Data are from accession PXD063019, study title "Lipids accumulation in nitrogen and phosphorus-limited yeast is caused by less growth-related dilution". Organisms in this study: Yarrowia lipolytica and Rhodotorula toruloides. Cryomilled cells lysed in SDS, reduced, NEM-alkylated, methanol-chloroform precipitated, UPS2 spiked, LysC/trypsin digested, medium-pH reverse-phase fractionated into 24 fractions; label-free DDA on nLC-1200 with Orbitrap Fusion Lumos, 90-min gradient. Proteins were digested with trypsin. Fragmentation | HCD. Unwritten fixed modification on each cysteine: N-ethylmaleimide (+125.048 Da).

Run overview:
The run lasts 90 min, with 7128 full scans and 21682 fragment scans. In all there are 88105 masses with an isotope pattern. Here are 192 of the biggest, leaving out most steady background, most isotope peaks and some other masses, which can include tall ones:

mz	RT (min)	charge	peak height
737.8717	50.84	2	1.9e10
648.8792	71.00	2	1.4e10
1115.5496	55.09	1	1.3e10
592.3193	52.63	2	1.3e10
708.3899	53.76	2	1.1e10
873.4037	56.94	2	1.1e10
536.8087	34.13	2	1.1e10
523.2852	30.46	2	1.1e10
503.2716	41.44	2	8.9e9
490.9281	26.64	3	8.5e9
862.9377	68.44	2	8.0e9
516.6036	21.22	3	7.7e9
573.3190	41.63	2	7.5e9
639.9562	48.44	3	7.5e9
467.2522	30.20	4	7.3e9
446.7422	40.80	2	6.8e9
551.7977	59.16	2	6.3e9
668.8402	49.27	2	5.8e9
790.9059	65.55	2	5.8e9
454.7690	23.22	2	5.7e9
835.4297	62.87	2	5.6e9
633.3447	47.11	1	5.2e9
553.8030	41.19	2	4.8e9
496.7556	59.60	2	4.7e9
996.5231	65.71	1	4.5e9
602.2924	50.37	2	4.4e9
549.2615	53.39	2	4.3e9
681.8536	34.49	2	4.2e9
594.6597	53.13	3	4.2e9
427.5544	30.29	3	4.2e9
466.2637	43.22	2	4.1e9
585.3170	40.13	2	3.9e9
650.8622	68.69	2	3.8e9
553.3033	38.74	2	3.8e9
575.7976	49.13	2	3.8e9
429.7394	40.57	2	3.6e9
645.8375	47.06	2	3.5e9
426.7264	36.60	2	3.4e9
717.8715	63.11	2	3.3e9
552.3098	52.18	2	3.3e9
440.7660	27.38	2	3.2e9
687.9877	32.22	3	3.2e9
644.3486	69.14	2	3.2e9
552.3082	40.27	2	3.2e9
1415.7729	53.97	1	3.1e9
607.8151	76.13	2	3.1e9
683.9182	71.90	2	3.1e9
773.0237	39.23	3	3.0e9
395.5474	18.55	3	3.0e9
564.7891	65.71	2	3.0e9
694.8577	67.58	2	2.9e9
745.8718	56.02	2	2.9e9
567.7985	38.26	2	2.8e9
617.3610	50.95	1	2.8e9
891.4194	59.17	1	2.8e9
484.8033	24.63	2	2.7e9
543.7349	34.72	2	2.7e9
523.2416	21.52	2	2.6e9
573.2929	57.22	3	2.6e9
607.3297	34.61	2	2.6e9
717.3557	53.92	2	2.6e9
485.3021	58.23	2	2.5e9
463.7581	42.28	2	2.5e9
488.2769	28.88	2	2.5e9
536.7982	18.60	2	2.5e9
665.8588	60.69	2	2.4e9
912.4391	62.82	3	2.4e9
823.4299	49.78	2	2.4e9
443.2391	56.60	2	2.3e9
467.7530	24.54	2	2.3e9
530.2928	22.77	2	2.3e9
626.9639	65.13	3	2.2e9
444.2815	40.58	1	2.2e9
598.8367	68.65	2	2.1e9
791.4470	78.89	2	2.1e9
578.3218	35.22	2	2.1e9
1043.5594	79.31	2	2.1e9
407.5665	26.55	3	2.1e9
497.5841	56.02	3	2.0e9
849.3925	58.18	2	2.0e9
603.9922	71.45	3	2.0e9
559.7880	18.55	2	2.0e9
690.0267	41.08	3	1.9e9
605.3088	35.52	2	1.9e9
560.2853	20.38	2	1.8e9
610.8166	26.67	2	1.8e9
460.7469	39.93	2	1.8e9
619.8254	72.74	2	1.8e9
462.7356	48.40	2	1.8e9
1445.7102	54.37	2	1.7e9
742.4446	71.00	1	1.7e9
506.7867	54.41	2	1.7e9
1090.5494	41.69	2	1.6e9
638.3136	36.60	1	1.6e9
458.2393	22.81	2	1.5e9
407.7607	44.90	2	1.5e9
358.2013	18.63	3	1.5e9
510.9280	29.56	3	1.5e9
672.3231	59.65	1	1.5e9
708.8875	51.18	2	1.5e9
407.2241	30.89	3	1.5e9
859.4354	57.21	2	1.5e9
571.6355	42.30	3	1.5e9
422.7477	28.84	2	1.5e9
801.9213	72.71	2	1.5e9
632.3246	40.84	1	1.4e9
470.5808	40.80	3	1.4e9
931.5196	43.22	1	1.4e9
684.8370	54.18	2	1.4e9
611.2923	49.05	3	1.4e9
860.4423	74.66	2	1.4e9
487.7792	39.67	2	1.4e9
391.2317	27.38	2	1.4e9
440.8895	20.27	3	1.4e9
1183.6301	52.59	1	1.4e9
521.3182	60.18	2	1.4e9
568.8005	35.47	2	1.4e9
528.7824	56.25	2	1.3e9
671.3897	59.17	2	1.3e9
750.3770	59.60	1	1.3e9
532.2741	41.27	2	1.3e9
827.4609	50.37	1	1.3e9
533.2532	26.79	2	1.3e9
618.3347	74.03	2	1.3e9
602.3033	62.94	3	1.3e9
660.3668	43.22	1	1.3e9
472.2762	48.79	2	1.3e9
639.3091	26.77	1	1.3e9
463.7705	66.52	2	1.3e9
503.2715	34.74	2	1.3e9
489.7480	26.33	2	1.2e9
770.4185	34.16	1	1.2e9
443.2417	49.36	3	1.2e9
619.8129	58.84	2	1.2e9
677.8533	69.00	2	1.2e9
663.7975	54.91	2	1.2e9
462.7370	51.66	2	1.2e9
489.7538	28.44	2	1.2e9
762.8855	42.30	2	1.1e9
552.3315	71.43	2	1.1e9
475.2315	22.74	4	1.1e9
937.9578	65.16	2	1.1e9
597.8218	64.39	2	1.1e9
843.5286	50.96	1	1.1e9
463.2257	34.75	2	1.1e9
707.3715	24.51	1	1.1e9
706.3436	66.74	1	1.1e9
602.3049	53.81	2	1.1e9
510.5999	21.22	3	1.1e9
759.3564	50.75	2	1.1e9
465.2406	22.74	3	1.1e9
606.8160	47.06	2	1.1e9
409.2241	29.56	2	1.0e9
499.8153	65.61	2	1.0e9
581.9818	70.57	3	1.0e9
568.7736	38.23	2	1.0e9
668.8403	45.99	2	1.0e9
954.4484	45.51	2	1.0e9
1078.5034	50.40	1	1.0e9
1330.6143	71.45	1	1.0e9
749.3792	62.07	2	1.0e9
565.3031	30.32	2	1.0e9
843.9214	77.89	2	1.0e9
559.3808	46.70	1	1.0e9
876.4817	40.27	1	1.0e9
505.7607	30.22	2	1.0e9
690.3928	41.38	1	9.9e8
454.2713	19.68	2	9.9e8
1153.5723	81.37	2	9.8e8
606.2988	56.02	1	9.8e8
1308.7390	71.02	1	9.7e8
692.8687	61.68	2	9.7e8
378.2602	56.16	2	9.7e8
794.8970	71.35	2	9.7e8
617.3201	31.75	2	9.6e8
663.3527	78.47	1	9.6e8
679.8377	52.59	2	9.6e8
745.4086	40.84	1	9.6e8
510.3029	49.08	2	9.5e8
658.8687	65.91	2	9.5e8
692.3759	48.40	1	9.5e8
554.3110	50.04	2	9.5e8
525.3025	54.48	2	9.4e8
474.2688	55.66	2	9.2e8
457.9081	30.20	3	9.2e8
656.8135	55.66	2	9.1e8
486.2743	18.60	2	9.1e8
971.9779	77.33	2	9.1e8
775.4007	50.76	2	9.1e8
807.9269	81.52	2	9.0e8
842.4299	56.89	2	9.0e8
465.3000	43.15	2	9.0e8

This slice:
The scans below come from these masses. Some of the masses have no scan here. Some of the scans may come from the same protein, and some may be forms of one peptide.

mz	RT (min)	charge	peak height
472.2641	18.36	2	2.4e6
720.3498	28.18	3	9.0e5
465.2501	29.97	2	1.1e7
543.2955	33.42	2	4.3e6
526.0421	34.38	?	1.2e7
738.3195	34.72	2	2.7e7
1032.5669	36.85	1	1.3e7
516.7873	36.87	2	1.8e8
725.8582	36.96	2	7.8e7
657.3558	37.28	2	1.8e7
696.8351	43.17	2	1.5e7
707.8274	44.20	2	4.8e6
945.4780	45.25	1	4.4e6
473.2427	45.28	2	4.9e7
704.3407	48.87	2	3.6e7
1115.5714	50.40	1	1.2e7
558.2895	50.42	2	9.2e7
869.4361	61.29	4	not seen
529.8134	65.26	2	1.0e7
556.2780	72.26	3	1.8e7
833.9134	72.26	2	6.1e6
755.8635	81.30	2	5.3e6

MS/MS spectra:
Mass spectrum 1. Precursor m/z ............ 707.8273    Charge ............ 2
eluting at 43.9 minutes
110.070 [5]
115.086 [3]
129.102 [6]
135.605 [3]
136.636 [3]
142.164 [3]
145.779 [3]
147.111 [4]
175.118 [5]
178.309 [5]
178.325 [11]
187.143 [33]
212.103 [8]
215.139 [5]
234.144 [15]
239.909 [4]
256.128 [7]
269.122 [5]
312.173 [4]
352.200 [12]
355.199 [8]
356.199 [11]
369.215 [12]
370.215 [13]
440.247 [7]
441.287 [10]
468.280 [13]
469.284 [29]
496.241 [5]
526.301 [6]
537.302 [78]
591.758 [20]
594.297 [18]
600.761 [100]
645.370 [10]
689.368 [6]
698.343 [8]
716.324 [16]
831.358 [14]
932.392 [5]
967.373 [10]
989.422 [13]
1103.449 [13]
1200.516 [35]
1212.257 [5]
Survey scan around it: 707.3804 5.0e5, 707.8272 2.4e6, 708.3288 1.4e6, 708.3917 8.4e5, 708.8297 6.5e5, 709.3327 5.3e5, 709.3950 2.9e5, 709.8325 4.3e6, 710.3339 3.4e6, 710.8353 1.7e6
Hits: {"TIPNGTN(+0.98)GYFDSK": 0.99}
From: FHA domain-containing protein (FGENESH: predicted gene_13.219, A0A0K3CNH3)
Labelled peaks:
  600.761 y11^2
  1200.516 y11
  187.143 a2
  591.758 y11-H2O^2
  716.324 y6
  234.144 y2
  831.358 y7
  1103.449 y10
  989.422 y9
  212.103 internal PN
  129.102 y1-H2O
  932.392 y8
  215.139 b2
  269.122 internal PNG
  496.241 y4
  147.111 y1

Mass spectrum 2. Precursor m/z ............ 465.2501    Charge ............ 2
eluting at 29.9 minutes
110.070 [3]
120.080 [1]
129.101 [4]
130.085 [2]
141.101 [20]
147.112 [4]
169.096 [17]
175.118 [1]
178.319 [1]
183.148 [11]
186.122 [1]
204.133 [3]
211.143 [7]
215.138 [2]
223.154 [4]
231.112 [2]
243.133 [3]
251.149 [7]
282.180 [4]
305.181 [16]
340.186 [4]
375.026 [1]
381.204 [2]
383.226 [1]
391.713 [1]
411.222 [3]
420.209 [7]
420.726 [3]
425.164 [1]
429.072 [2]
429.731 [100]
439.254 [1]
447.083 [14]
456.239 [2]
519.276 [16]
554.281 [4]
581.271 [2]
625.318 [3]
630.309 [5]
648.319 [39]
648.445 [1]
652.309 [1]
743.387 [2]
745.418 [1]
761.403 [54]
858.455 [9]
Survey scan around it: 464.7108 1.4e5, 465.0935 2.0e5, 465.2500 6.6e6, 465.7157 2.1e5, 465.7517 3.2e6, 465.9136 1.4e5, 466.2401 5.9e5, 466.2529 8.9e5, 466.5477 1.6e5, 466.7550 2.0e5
Hits: {"APLEVN(+0.98)TGK": 0.99}
From: Cytochrome c oxidase subunit IV (AAT19DRAFT_13628, A0A2T0AC31)
Labelled peaks:
  429.731 y8^2
  761.403 y7
  648.319 y6
  141.101 a2
  169.096 b2
  519.276 y5
  305.181 y3
  183.148 internal PL-CO
  858.455 y8
  211.143 internal PL
  420.209 y4
  630.309 y6-H2O
  340.186 internal PLE
  554.281 internal PLEVN(+0.98)
  129.101 y1-H2O
  147.112 y1
  282.180 b3
  204.133 y2
  625.318 b6
  420.726 y8-H2O^2
  243.133 internal LE
  411.222 b4
  381.204 y7^2
  743.387 y7-H2O
  215.138 internal LE-CO
  456.239 precursor-H2O^2
  130.085 y1-NH3
  186.122 y2-H2O
  439.254 internal PLEV
  383.226 a4

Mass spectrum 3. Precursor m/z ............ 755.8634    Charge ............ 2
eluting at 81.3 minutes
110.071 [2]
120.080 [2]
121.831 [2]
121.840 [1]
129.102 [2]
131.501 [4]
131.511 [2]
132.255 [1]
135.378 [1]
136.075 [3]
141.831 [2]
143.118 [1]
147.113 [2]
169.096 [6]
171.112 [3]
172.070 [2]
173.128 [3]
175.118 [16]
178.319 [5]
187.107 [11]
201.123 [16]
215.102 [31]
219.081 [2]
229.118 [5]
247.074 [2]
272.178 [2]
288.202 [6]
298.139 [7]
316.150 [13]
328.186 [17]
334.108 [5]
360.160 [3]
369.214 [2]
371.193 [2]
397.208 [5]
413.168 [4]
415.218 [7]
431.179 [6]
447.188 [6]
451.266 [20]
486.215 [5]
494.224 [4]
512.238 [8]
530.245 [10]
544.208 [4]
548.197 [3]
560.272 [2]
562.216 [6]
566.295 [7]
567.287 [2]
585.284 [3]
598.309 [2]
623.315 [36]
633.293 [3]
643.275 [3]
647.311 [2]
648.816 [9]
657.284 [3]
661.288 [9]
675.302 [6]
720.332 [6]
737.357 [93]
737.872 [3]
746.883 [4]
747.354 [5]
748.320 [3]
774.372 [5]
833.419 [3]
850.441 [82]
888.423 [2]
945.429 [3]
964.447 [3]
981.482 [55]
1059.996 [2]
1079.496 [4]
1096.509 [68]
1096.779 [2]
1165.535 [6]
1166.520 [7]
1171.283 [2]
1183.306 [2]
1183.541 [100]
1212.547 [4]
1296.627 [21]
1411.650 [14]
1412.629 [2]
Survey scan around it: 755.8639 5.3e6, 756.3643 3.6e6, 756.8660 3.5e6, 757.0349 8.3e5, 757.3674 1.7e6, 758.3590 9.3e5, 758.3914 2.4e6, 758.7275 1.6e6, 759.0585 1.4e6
Hits: {"VDLSDMLNGDYIR": 0.99}
From: BY PROTMAP: gi|472588370|gb|EMS25842.1| kinase-related protein [Rhodosporidium toruloides NP11] gi|647396161|emb|CDR38184.1| RHTO0S03e05314g1_1 [Rhodosporidium toruloides] (FGENESH: predicted gene_1.648, A0A0K3C863)
Labelled peaks:
  1183.541 y10
  737.357 y6
  850.441 y7
  1096.509 y9
  981.482 y8
  623.315 y5
  215.102 b2
  1296.627 y11
  451.266 y3
  328.186 b3
  201.123 internal LS
  175.118 y1
  1411.650 y12
  316.150 internal DLS
  187.107 a2
  530.245 b5
  661.288 b6
  648.816 y11^2
  512.238 b5-H2O
  415.218 b4
  566.295 y4
  1166.520 y10-NH3
  298.139 internal DLS-H2O
  720.332 y6-NH3
  447.188 internal LSDM
  431.179 internal DLSD
  1165.535 y10-H2O
  288.202 y2
  397.208 b4-H2O
  229.118 internal DL
  774.372 b7
  334.108 internal SDM
  747.354 precursor-NH3^2
  633.293 a6
  136.075 imm. Y
  833.419 y7-NH3
  643.275 b6-H2O
  945.429 b9
  173.128 internal LS-CO
  360.160 internal DML
  964.447 y8-NH3
  247.074 internal DM
  172.070 internal NG
  219.081 internal DM-CO

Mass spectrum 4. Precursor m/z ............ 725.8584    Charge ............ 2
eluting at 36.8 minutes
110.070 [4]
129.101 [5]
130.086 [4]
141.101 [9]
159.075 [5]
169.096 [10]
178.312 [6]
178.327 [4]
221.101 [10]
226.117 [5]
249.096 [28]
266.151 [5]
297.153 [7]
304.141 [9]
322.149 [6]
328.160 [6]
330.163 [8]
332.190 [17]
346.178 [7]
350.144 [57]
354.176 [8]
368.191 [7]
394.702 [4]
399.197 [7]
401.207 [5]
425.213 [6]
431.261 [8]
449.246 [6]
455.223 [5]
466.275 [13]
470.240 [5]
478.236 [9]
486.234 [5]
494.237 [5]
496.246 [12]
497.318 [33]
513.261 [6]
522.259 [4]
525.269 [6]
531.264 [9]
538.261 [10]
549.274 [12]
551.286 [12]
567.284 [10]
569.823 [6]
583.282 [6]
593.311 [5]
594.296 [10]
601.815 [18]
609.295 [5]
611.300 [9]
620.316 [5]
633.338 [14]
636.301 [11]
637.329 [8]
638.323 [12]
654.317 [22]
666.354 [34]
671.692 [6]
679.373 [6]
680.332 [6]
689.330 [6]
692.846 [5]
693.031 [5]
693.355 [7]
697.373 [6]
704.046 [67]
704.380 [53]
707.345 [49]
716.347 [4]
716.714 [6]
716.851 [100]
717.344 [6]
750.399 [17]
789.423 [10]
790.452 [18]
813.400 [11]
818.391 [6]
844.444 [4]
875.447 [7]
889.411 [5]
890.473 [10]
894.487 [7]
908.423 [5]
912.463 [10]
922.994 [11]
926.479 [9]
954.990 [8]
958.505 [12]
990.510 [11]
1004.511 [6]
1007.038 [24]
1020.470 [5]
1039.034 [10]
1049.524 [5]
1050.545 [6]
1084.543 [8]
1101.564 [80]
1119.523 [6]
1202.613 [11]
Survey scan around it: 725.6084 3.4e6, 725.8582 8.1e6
Hits: {"(-17.03)-QHTPNTGVAMVGQK": 0.99}
From: Ribosomal protein S16-domain containing protein (FGENESH: predicted gene_13.244, A0A0K3CNJ8)
Labelled peaks:
  716.851 precursor-H2O^2
  1101.564 y11
  350.144 b3
  249.096 b2
  601.815 y12^2
  332.190 y3
  633.338 y6
  551.286 y11^2
  1202.613 y12
  789.423 y8
  221.101 a2
  890.473 y9
  431.261 y4
  1084.543 y11-NH3
  1004.511 y10
  322.149 a3
  717.344 precursor-NH3^2
  1119.523 b11
  889.411 b9
  129.101 y1-H2O
  110.070 imm. H
  130.086 y1-NH3

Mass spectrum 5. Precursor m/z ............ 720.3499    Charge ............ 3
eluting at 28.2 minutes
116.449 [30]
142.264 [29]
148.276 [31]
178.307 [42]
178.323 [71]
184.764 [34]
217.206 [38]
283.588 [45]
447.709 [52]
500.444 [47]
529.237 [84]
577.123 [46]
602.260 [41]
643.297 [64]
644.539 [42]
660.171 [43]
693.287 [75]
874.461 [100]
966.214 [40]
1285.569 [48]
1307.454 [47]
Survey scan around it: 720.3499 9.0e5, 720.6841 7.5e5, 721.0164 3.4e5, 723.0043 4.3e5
Hits: {"RELHGDGEYVEPGATNTVSK": 0.60}
From: Hexose transport-related protein (FGENESH: predicted gene_8.426, A0A0K3CJK9), if the peptide is right
Labelled peaks:
  874.461 y9
  529.237 b9^2
  643.297 b11^2
  447.709 b8^2
  1285.569 b11

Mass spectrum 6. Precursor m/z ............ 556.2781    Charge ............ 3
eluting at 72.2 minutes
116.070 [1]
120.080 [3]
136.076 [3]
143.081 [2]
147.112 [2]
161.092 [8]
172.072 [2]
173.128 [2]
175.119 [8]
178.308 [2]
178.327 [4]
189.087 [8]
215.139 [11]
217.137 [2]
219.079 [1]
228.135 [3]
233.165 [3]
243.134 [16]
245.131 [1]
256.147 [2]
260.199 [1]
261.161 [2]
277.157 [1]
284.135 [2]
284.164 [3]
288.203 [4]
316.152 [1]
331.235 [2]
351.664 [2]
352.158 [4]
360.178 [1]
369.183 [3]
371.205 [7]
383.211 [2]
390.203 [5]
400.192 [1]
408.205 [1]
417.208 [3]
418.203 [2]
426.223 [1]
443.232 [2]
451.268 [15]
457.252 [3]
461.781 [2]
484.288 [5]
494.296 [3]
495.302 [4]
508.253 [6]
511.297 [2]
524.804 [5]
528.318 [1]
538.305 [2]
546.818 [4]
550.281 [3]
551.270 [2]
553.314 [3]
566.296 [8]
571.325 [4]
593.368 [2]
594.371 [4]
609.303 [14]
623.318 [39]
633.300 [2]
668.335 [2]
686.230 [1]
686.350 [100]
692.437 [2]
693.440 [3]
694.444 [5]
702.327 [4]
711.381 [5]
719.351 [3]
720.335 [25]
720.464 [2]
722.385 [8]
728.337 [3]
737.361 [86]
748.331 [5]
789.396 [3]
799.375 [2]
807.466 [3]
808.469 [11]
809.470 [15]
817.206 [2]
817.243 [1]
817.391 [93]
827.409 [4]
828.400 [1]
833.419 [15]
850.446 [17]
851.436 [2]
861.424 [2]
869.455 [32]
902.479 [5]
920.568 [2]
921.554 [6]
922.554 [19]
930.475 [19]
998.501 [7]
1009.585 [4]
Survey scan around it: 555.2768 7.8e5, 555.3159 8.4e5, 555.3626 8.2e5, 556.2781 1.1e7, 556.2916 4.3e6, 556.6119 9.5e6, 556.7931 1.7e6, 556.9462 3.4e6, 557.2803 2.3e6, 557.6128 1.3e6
Relative to scan 3, the neutral mass is about 156.10 Da heavier. Recurring here: that scan's y1, y2, y3, y4, y5, y6 and y7. Shifted by that mass: that scan's b2 to 371.205 (b3 here), b3 to 484.288 (b4 here), b4 to 571.325 (b5 here), b5 to 686.350 (b6 here), b6 to 817.391 (b7 here).
Hits: {"RVDLSDMLNGDYIR": 0.99}
From: BY PROTMAP: gi|472588370|gb|EMS25842.1| kinase-related protein [Rhodosporidium toruloides NP11] gi|647396161|emb|CDR38184.1| RHTO0S03e05314g1_1 [Rhodosporidium toruloides] (FGENESH: predicted gene_1.648, A0A0K3C863)
Labelled peaks:
  686.350 b6
  817.391 b7
  737.361 y6
  623.318 y5
  720.335 y6-NH3
  930.475 b8
  850.446 y7
  833.419 y7-NH3
  451.268 y3
  175.119 y1
  566.296 y4
  371.205 b3
  902.479 a8
  484.288 b4
  571.325 b5
  288.203 y2
  417.208 y7-NH3^2
  550.281 precursor-H2O^3
  369.183 y6^2
  120.080 b2-NH3^2
  228.135 internal LN
  789.396 a7
  553.314 b5-H2O
  719.351 y6-H2O
  136.076 imm. Y
  172.072 internal NG
  217.137 internal ML-CO
  668.335 b6-H2O
  551.270 b10^2
  799.375 b7-H2O
  360.178 y6-H2O^2
  400.192 b7-H2O^2
  277.157 b5-H2O^2
  245.131 internal ML
  316.152 internal DLS

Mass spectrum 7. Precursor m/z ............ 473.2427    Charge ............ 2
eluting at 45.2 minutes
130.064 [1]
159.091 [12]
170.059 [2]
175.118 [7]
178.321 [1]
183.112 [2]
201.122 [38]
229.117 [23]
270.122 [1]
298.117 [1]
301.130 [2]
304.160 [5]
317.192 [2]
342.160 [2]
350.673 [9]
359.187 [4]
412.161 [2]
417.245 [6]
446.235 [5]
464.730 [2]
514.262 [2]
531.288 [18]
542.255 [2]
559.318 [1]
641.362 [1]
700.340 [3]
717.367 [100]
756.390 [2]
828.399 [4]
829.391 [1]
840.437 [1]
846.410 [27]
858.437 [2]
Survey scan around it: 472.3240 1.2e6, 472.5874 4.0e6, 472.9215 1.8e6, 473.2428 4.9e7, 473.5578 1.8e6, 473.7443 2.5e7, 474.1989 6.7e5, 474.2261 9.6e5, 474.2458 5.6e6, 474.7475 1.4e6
Hits: {"VEWNLER": 0.98}
From: Ribosomal protein S16-domain containing protein (FGENESH: predicted gene_13.244, A0A0K3CNJ8)
Labelled peaks:
  717.367 y5
  201.122 a2
  846.410 y6
  229.117 b2
  531.288 y4
  159.091 imm. W
  350.673 y5-NH3^2
  175.118 y1
  417.245 y3
  304.160 y2
  828.399 y6-H2O
  359.187 y5^2
  700.340 y5-NH3
  464.730 precursor-NH3^2
  514.262 y4-NH3
  301.130 internal WN
Likely co-fragmented peptide: IRELEDTLEAAR, 3+, precursor 472.59. Ions: y3 317.192, y4 446.235, y5 559.318, b5 641.362, b6 756.390

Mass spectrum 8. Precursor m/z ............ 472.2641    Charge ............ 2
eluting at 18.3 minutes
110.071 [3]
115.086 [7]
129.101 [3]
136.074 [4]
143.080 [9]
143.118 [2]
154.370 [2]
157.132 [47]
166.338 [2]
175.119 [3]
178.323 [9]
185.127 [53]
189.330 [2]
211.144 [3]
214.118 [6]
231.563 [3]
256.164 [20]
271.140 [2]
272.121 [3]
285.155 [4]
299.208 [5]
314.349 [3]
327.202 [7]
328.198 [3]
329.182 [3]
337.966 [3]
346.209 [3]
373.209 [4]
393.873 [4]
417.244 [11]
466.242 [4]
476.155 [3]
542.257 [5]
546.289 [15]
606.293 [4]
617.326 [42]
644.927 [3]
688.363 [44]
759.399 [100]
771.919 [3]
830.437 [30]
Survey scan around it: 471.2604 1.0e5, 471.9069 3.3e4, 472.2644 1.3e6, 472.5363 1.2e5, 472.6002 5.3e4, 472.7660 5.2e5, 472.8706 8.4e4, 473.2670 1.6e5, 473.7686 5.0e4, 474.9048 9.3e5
Hits: {"LAAAAEAQAK": 0.99}
From: BY PROTMAP: gi|472583580|gb|EMS21213.1| DUF602 family, zinc finger protein [Rhodosporidium toruloides NP11] gi|647396940|emb|CDR39667.1| RHTO0S04e07624g1_1 [Rhodosporidium toruloides] (FGENESH: predicted gene_1.305, A0A0K3C4C7)
Labelled peaks:
  759.399 y8
  185.127 b2
  157.132 a2
  688.363 y7
  617.326 y6
  830.437 y9
  256.164 b3
  546.289 y5
  417.244 y4
  143.080 internal AA
  115.086 internal AA-CO
  327.202 b4
  214.118 internal AAA
  299.208 a4
  285.155 internal AAAA
  129.101 y1-H2O
  328.198 y3-H2O
  346.209 y3
  329.182 y3-NH3
  271.140 internal AQA

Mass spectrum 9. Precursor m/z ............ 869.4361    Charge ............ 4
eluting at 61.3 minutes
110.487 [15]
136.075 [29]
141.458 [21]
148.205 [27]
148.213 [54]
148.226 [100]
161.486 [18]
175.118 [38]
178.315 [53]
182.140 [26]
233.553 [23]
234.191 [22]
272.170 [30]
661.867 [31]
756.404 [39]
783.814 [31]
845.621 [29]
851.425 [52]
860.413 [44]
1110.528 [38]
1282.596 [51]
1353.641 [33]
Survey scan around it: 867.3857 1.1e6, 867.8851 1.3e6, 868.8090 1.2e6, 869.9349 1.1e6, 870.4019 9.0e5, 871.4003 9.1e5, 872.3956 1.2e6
Hits: none found

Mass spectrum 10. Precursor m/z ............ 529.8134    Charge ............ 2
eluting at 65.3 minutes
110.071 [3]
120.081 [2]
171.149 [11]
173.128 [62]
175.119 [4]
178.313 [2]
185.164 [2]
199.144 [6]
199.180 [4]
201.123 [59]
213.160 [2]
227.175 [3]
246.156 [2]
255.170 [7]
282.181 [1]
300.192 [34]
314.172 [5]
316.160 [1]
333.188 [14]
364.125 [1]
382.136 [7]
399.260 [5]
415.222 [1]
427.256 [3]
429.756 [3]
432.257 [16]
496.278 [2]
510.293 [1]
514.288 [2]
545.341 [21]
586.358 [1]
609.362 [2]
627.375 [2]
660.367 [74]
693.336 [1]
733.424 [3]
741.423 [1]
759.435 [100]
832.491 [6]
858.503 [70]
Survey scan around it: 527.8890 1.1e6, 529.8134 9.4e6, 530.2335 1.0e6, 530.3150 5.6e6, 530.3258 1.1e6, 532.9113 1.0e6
Hits: {"SLVVDLVSAR": 0.99}
From: tRNA nucleotidyltransferase (AAT19DRAFT_8546, A0A2T0AHJ2)
Labelled peaks:
  759.435 y7
  660.367 y6
  858.503 y8
  173.128 a2
  201.123 b2
  300.192 b3
  545.341 y5
  432.257 y4
  333.188 y3
  171.149 internal VV-CO
  199.144 internal VV
  399.260 b4
  314.172 internal VVD
  175.119 y1
  427.256 internal LVVD
  429.756 y8^2
  514.288 b5
  246.156 y2
  627.375 b6
  496.278 b5-H2O
  609.362 b6-H2O
  213.160 internal LV
  185.164 internal LV-CO
  282.181 b3-H2O
  316.160 y3-NH3
  741.423 y7-H2O

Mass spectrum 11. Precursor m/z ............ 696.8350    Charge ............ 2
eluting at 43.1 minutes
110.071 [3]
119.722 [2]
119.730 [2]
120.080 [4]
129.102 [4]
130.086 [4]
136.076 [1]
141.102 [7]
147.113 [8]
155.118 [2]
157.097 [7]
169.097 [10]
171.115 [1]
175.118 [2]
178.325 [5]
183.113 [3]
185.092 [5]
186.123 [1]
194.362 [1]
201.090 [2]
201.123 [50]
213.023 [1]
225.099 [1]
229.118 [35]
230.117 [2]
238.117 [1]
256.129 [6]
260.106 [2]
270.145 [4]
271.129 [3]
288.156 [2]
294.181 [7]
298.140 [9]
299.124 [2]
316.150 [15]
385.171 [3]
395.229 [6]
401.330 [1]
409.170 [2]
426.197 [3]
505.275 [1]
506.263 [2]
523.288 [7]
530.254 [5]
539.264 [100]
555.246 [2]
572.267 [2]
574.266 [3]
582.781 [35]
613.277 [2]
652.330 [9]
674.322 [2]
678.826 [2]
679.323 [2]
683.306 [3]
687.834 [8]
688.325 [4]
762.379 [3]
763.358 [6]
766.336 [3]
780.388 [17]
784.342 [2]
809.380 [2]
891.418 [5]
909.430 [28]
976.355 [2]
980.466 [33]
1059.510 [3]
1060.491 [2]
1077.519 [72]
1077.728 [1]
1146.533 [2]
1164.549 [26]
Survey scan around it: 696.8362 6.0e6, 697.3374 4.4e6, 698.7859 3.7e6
Hits: {"N(+0.98)LSPAEQEQTFK": 0.98}
From: Cytochrome c oxidase subunit IV (AAT19DRAFT_13628, A0A2T0AC31)
Labelled peaks:
  539.264 y9^2
  1077.519 y9
  201.123 a2
  582.781 y10^2
  229.118 b2
  980.466 y8
  909.430 y7
  1164.549 y10
  780.388 y6
  316.150 b3
  169.097 internal PA
  652.330 y5
  298.140 b3-H2O
  687.834 precursor-H2O^2
  147.113 y1
  157.097 internal SP-CO
  294.181 y2
  141.102 internal PA-CO
  523.288 y4
  763.358 y6-NH3
  395.229 y3
  256.129 internal SPA
  185.092 internal SP
  530.254 y9-H2O^2
  891.418 y7-H2O
  129.102 y1-H2O
  688.325 precursor-NH3^2
  120.080 imm. F
  130.086 y1-NH3
  426.197 internal PAEQ
  574.266 y10-NH3^2
  385.171 internal SPAE
  762.379 y6-H2O
  1059.510 y9-H2O
  299.124 b3-NH3
  506.263 y4-NH3
  1060.491 y9-NH3
  288.156 a3
  1146.533 y10-H2O
  613.277 b6
  505.275 y4-H2O
  238.117 internal SPA-H2O

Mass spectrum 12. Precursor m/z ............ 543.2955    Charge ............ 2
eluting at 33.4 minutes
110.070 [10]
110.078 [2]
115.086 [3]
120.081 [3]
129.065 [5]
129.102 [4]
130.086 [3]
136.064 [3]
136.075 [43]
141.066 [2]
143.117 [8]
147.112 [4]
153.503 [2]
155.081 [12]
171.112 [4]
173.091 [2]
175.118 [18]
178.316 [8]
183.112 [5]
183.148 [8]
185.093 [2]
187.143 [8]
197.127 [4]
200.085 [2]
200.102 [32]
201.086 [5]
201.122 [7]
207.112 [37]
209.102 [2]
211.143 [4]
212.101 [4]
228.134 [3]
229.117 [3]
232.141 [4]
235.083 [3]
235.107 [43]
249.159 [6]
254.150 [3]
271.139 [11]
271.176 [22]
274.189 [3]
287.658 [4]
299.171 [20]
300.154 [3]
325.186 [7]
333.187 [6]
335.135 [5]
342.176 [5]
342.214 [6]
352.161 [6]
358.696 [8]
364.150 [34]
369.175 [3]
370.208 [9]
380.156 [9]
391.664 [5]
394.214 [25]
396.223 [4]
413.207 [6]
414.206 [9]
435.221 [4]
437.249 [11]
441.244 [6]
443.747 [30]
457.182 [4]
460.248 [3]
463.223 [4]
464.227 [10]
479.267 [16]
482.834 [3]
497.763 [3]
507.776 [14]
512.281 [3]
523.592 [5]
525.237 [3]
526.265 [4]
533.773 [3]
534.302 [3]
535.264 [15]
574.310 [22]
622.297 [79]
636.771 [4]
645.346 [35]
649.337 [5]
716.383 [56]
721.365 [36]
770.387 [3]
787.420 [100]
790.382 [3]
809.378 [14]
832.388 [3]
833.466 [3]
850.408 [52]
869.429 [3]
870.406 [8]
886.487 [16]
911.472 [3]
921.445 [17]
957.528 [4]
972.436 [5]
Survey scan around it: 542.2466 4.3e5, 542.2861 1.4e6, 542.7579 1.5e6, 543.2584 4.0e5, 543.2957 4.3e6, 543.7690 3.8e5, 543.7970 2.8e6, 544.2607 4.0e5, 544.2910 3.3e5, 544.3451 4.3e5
Hits: {"QLGVNVHYR": 0.50}
From: Uncharacterized protein (B0I71DRAFT_155875, A0A371BXI0, Yarrowia lipolytica), if the peptide is right
Labelled peaks:
  787.420 y6
  136.075 imm. Y
  394.214 y6^2
  271.176 a3
  574.310 y4
  299.171 b3
  175.118 y1
  479.267 y8^2
  271.139 internal GVN
  110.070 imm. H
  370.208 internal GVNV
  957.528 y8
  287.658 y4^2
  911.472 b8
  770.387 y6-NH3
  512.281 b5
Likely co-fragmented peptide: YAEVSAMTGR, 2+, precursor 542.76. Ions: y2 232.141, b2 235.107, y3 333.187, b3 364.150, y4 464.227, y5 535.264, y6 622.297, y7 721.365, y8 850.408, y9 921.445

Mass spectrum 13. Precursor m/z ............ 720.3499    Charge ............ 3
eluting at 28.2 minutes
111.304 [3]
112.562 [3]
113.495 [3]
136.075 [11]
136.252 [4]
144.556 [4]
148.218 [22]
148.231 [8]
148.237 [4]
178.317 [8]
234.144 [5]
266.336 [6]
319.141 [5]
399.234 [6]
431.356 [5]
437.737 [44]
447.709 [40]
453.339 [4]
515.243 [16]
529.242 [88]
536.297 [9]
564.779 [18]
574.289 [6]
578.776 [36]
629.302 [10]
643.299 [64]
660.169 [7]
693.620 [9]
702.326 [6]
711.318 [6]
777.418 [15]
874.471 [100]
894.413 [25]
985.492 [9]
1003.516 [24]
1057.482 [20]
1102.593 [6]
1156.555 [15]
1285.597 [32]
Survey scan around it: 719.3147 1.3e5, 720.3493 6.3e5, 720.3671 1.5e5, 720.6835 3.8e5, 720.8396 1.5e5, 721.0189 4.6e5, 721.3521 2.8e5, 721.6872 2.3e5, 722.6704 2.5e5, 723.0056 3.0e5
Hits: {"RELHGDGEYVEPGATNTVSK": 0.90}
From: Hexose transport-related protein (FGENESH: predicted gene_8.426, A0A0K3CJK9)
Labelled peaks:
  874.471 y9
  529.242 b9^2
  643.299 b11^2
  437.737 y9^2
  447.709 b8^2
  578.776 b10^2
  1285.597 b11
  894.413 b8
  1003.516 y10
  1057.482 b9
  777.418 y8
  1156.555 b10
  136.075 imm. Y
  985.492 y10-H2O
  536.297 b4
  399.234 b3
  1102.593 y11
  234.144 y2

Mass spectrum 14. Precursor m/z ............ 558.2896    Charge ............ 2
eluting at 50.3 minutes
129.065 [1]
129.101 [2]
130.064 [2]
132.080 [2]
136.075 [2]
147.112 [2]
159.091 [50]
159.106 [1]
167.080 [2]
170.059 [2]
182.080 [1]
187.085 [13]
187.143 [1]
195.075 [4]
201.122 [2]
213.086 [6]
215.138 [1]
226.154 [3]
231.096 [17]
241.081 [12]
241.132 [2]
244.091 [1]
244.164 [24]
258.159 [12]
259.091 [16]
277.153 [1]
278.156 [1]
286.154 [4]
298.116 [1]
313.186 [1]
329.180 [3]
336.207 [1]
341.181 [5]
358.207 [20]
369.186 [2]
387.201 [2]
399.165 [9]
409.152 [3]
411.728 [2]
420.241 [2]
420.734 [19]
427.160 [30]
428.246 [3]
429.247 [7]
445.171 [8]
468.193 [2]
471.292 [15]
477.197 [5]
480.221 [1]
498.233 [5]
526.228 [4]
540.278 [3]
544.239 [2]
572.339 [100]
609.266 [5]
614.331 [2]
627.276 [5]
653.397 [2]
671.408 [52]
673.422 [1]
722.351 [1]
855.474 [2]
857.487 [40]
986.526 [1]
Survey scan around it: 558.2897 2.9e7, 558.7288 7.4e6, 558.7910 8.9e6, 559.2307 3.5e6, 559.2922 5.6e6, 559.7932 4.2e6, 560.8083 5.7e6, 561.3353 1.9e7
Hits: {"EEWVTINPK": 0.99}
From: BY PROTMAP: gi|472583580|gb|EMS21213.1| DUF602 family, zinc finger protein [Rhodosporidium toruloides NP11] gi|647396940|emb|CDR39667.1| RHTO0S04e07624g1_1 [Rhodosporidium toruloides] (FGENESH: predicted gene_1.305, A0A0K3C4C7)
Labelled peaks:
  572.339 y5
  671.408 y6
  159.091 imm. W
  857.487 y7
  427.160 b3-H2O
  244.164 y2
  358.207 y3
  420.734 y7-NH3^2
  231.096 a2
  259.091 b2
  471.292 y4
  258.159 internal WV-CO
  241.081 b2-H2O
  445.171 b3
  429.247 y7^2
  627.276 b5-H2O
  341.181 y3-NH3
  286.154 internal WV
  526.228 b4-H2O
  428.246 internal VTIN
  329.180 internal TIN
  226.154 y2-H2O
  147.112 y1
  653.397 y6-H2O
  387.201 internal WVT
  201.122 internal VT
  420.241 y7-H2O^2
  129.101 y1-H2O
  544.239 b4
  187.143 internal TI-CO
  986.526 y8
  215.138 internal TI
  336.207 y6^2

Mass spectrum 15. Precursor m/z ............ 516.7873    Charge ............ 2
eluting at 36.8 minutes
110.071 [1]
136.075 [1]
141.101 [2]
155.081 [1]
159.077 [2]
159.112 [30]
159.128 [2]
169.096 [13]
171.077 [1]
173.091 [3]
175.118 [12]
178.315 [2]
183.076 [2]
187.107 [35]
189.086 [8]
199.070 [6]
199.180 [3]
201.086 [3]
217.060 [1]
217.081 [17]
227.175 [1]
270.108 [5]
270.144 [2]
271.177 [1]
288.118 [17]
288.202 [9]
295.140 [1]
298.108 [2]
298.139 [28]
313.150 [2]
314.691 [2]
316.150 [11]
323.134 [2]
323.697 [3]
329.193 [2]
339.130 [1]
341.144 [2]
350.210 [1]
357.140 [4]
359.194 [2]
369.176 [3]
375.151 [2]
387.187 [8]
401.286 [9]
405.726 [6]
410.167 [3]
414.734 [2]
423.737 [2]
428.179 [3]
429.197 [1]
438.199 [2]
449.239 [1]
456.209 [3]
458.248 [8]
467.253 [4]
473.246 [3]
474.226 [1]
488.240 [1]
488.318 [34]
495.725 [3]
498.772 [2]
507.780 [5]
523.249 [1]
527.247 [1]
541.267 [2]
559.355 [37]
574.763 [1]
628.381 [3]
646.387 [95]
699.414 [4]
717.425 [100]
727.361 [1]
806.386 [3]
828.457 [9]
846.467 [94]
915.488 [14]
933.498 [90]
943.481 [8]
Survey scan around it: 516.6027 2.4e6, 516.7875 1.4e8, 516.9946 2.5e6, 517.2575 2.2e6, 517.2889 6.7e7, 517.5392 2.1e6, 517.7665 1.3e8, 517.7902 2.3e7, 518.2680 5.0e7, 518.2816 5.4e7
Hits: {"VSEASASLIR": 0.99}
From: Guanine nucleotide-binding protein subunit gamma (RHTO0S_27e00540g, A0A061BHN4)
Labelled peaks:
  717.425 y7
  646.387 y6
  846.467 y8
  933.498 y9
  559.355 y5
  187.107 b2
  488.318 y4
  159.112 a2
  298.139 b3-H2O
  288.118 internal SEA
  217.081 internal SE
  915.488 y9-H2O
  169.096 b2-H2O
  175.118 y1
  316.150 b3
  828.457 y8-H2O
  401.286 y3
  288.202 y2
  387.187 b4
  189.086 internal SE-CO
  458.248 y9-H2O^2
  199.070 internal SE-H2O
  507.780 precursor-H2O^2
  270.108 internal SEA-H2O
  467.253 y9^2
  699.414 y7-H2O
  369.176 b4-H2O
  199.180 internal LI-CO
  456.209 b5-H2O
  628.381 y6-H2O
  323.697 y6^2
  173.091 internal EA-CO
  201.086 internal EA
  414.734 y8-H2O^2
  375.151 internal SEAS
  359.194 a4
  183.076 internal EA-H2O
  314.691 y6-H2O^2
  423.737 y8^2
  159.077 internal AS
  350.210 y7-H2O^2
  271.177 y2-NH3
  227.175 internal LI
  727.361 b8-H2O
  527.247 b6-H2O

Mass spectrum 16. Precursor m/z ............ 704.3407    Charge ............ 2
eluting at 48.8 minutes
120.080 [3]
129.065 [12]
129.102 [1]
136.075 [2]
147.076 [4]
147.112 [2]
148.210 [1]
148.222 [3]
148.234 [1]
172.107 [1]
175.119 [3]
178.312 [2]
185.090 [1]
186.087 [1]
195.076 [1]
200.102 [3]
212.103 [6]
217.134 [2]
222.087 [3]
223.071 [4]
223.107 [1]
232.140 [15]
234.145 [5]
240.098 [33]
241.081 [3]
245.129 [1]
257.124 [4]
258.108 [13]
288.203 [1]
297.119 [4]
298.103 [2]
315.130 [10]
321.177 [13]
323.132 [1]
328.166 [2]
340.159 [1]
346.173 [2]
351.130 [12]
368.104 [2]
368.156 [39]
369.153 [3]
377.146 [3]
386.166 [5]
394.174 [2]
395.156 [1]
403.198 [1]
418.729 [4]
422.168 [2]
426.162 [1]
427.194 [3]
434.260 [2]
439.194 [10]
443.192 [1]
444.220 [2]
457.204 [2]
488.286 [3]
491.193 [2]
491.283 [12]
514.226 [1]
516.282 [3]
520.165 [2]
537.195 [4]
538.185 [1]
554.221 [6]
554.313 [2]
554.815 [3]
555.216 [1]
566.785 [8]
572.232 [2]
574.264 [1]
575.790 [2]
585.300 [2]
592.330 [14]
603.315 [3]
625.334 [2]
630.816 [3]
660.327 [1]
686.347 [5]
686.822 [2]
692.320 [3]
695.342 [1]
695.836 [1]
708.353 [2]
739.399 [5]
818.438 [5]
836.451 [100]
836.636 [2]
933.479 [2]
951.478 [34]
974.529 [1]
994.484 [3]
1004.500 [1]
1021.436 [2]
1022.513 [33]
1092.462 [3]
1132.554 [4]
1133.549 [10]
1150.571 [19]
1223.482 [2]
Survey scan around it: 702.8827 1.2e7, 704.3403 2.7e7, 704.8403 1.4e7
Hits: {"EQQADPFTGLSSK": 0.99}
From: Cytochrome c oxidase subunit IV (AAT19DRAFT_13628, A0A2T0AC31)
Labelled peaks:
  836.451 y8
  368.156 b3-H2O
  951.478 y9
  240.098 b2-H2O
  1022.513 y10
  1150.571 y11
  592.330 y6
  321.177 y3
  258.108 b2
  491.283 y5
  1133.549 y11-NH3
  439.194 b4-H2O
  315.130 internal QAD
  566.785 y11-H2O^2
  554.221 b5-H2O
  386.166 b3
  818.438 y8-H2O
  739.399 y7
  234.145 y2
  257.124 internal QQ
  418.729 y8^2
  1132.554 y11-H2O
  516.282 internal PFTGL
  630.816 y12-H2O^2
  241.081 b2-NH3
  200.102 internal QA
  120.080 imm. F
  603.315 internal PFTGLS
  328.166 internal PFT-H2O
  147.112 y1
  434.260 y4
  217.134 internal PF-CO
  346.173 internal PFT
  457.204 b4
  572.232 b5
  575.790 y11^2
  245.129 internal PF
  403.198 internal PFTG
  172.107 internal QA-CO
  129.102 y1-H2O
  695.342 precursor-H2O^2
  1004.500 y10-H2O

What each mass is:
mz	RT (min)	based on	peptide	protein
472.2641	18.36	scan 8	LAAAAEAQAK	BY PROTMAP: gi|472583580|gb|EMS21213.1| DUF602 family, zinc finger protein [Rhodosporidium toruloides NP11] gi|647396940|emb|CDR39667.1| RHTO0S04e07624g1_1 [Rhodosporidium toruloides] (A0A0K3C4C7)
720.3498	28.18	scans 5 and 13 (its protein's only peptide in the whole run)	RELHGDGEYVEPGATNTVSK	Hexose transport-related protein (A0A0K3CJK9) (rests on one peptide)
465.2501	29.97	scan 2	APLEVN(+0.98)TGK	Cytochrome c oxidase subunit IV (A0A2T0AC31)
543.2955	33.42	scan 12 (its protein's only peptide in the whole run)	QLGVNVHYR (uncertain)	Uncharacterized protein (A0A371BXI0), if the peptide is right (rests on one peptide)
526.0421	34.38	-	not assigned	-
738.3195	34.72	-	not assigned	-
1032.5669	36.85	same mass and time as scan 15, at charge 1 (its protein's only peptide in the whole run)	VSEASASLIR	Guanine nucleotide-binding protein subunit gamma (A0A061BHN4) (rests on one peptide)
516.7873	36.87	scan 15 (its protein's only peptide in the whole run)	VSEASASLIR	Guanine nucleotide-binding protein subunit gamma (A0A061BHN4) (rests on one peptide)
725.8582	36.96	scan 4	(-17.03)-QHTPNTGVAMVGQK	Ribosomal protein S16-domain containing protein (A0A0K3CNJ8)
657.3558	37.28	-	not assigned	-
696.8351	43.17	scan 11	N(+0.98)LSPAEQEQTFK	Cytochrome c oxidase subunit IV (A0A2T0AC31)
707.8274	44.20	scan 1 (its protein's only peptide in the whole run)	TIPNGTN(+0.98)GYFDSK	FHA domain-containing protein (A0A0K3CNH3) (rests on one peptide)
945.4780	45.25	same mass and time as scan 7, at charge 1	VEWNLER	Ribosomal protein S16-domain containing protein (A0A0K3CNJ8)
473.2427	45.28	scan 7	VEWNLER	Ribosomal protein S16-domain containing protein (A0A0K3CNJ8)
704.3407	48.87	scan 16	EQQADPFTGLSSK	Cytochrome c oxidase subunit IV (A0A2T0AC31)
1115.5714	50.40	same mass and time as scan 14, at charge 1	EEWVTINPK	BY PROTMAP: gi|472583580|gb|EMS21213.1| DUF602 family, zinc finger protein [Rhodosporidium toruloides NP11] gi|647396940|emb|CDR39667.1| RHTO0S04e07624g1_1 [Rhodosporidium toruloides] (A0A0K3C4C7)
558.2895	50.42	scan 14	EEWVTINPK	BY PROTMAP: gi|472583580|gb|EMS21213.1| DUF602 family, zinc finger protein [Rhodosporidium toruloides NP11] gi|647396940|emb|CDR39667.1| RHTO0S04e07624g1_1 [Rhodosporidium toruloides] (A0A0K3C4C7)
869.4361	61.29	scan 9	not assigned	-
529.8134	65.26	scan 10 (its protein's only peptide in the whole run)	SLVVDLVSAR	tRNA nucleotidyltransferase (A0A2T0AHJ2) (rests on one peptide)
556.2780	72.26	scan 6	RVDLSDMLNGDYIR	BY PROTMAP: gi|472588370|gb|EMS25842.1| kinase-related protein [Rhodosporidium toruloides NP11] gi|647396161|emb|CDR38184.1| RHTO0S03e05314g1_1 [Rhodosporidium toruloides] (A0A0K3C863)
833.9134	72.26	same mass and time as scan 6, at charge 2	RVDLSDMLNGDYIR	BY PROTMAP: gi|472588370|gb|EMS25842.1| kinase-related protein [Rhodosporidium toruloides NP11] gi|647396161|emb|CDR38184.1| RHTO0S03e05314g1_1 [Rhodosporidium toruloides] (A0A0K3C863)
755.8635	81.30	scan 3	VDLSDMLNGDYIR	BY PROTMAP: gi|472588370|gb|EMS25842.1| kinase-related protein [Rhodosporidium toruloides NP11] gi|647396161|emb|CDR38184.1| RHTO0S03e05314g1_1 [Rhodosporidium toruloides] (A0A0K3C863)

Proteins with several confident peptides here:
- Scans 2, 11 and 16: 3 peptides of Cytochrome c oxidase subunit IV (AAT19DRAFT_13628, A0A2T0AC31). These scans cover residues 37-48, 81-89 and 133-145 of its 155 residues.
- Scans 3 and 6: 2 peptides of BY PROTMAP: gi|472588370|gb|EMS25842.1| kinase-related protein [Rhodosporidium toruloides NP11] gi|647396161|emb|CDR38184.1| RHTO0S03e05314g1_1 [Rhodosporidium toruloides] (FGENESH: predicted gene_1.648, A0A0K3C863). These scans cover residues 219-232 of its 255 residues.
- Scans 4 and 7: 2 peptides of Ribosomal protein S16-domain containing protein (FGENESH: predicted gene_13.244, A0A0K3CNJ8). These scans cover residues 69-82 and 84-90 of its 165 residues.
- Scans 8 and 14: 2 peptides of BY PROTMAP: gi|472583580|gb|EMS21213.1| DUF602 family, zinc finger protein [Rhodosporidium toruloides NP11] gi|647396940|emb|CDR39667.1| RHTO0S04e07624g1_1 [Rhodosporidium toruloides] (FGENESH: predicted gene_1.305, A0A0K3C4C7). These scans cover residues 191-199 and 254-263 of its 327 residues.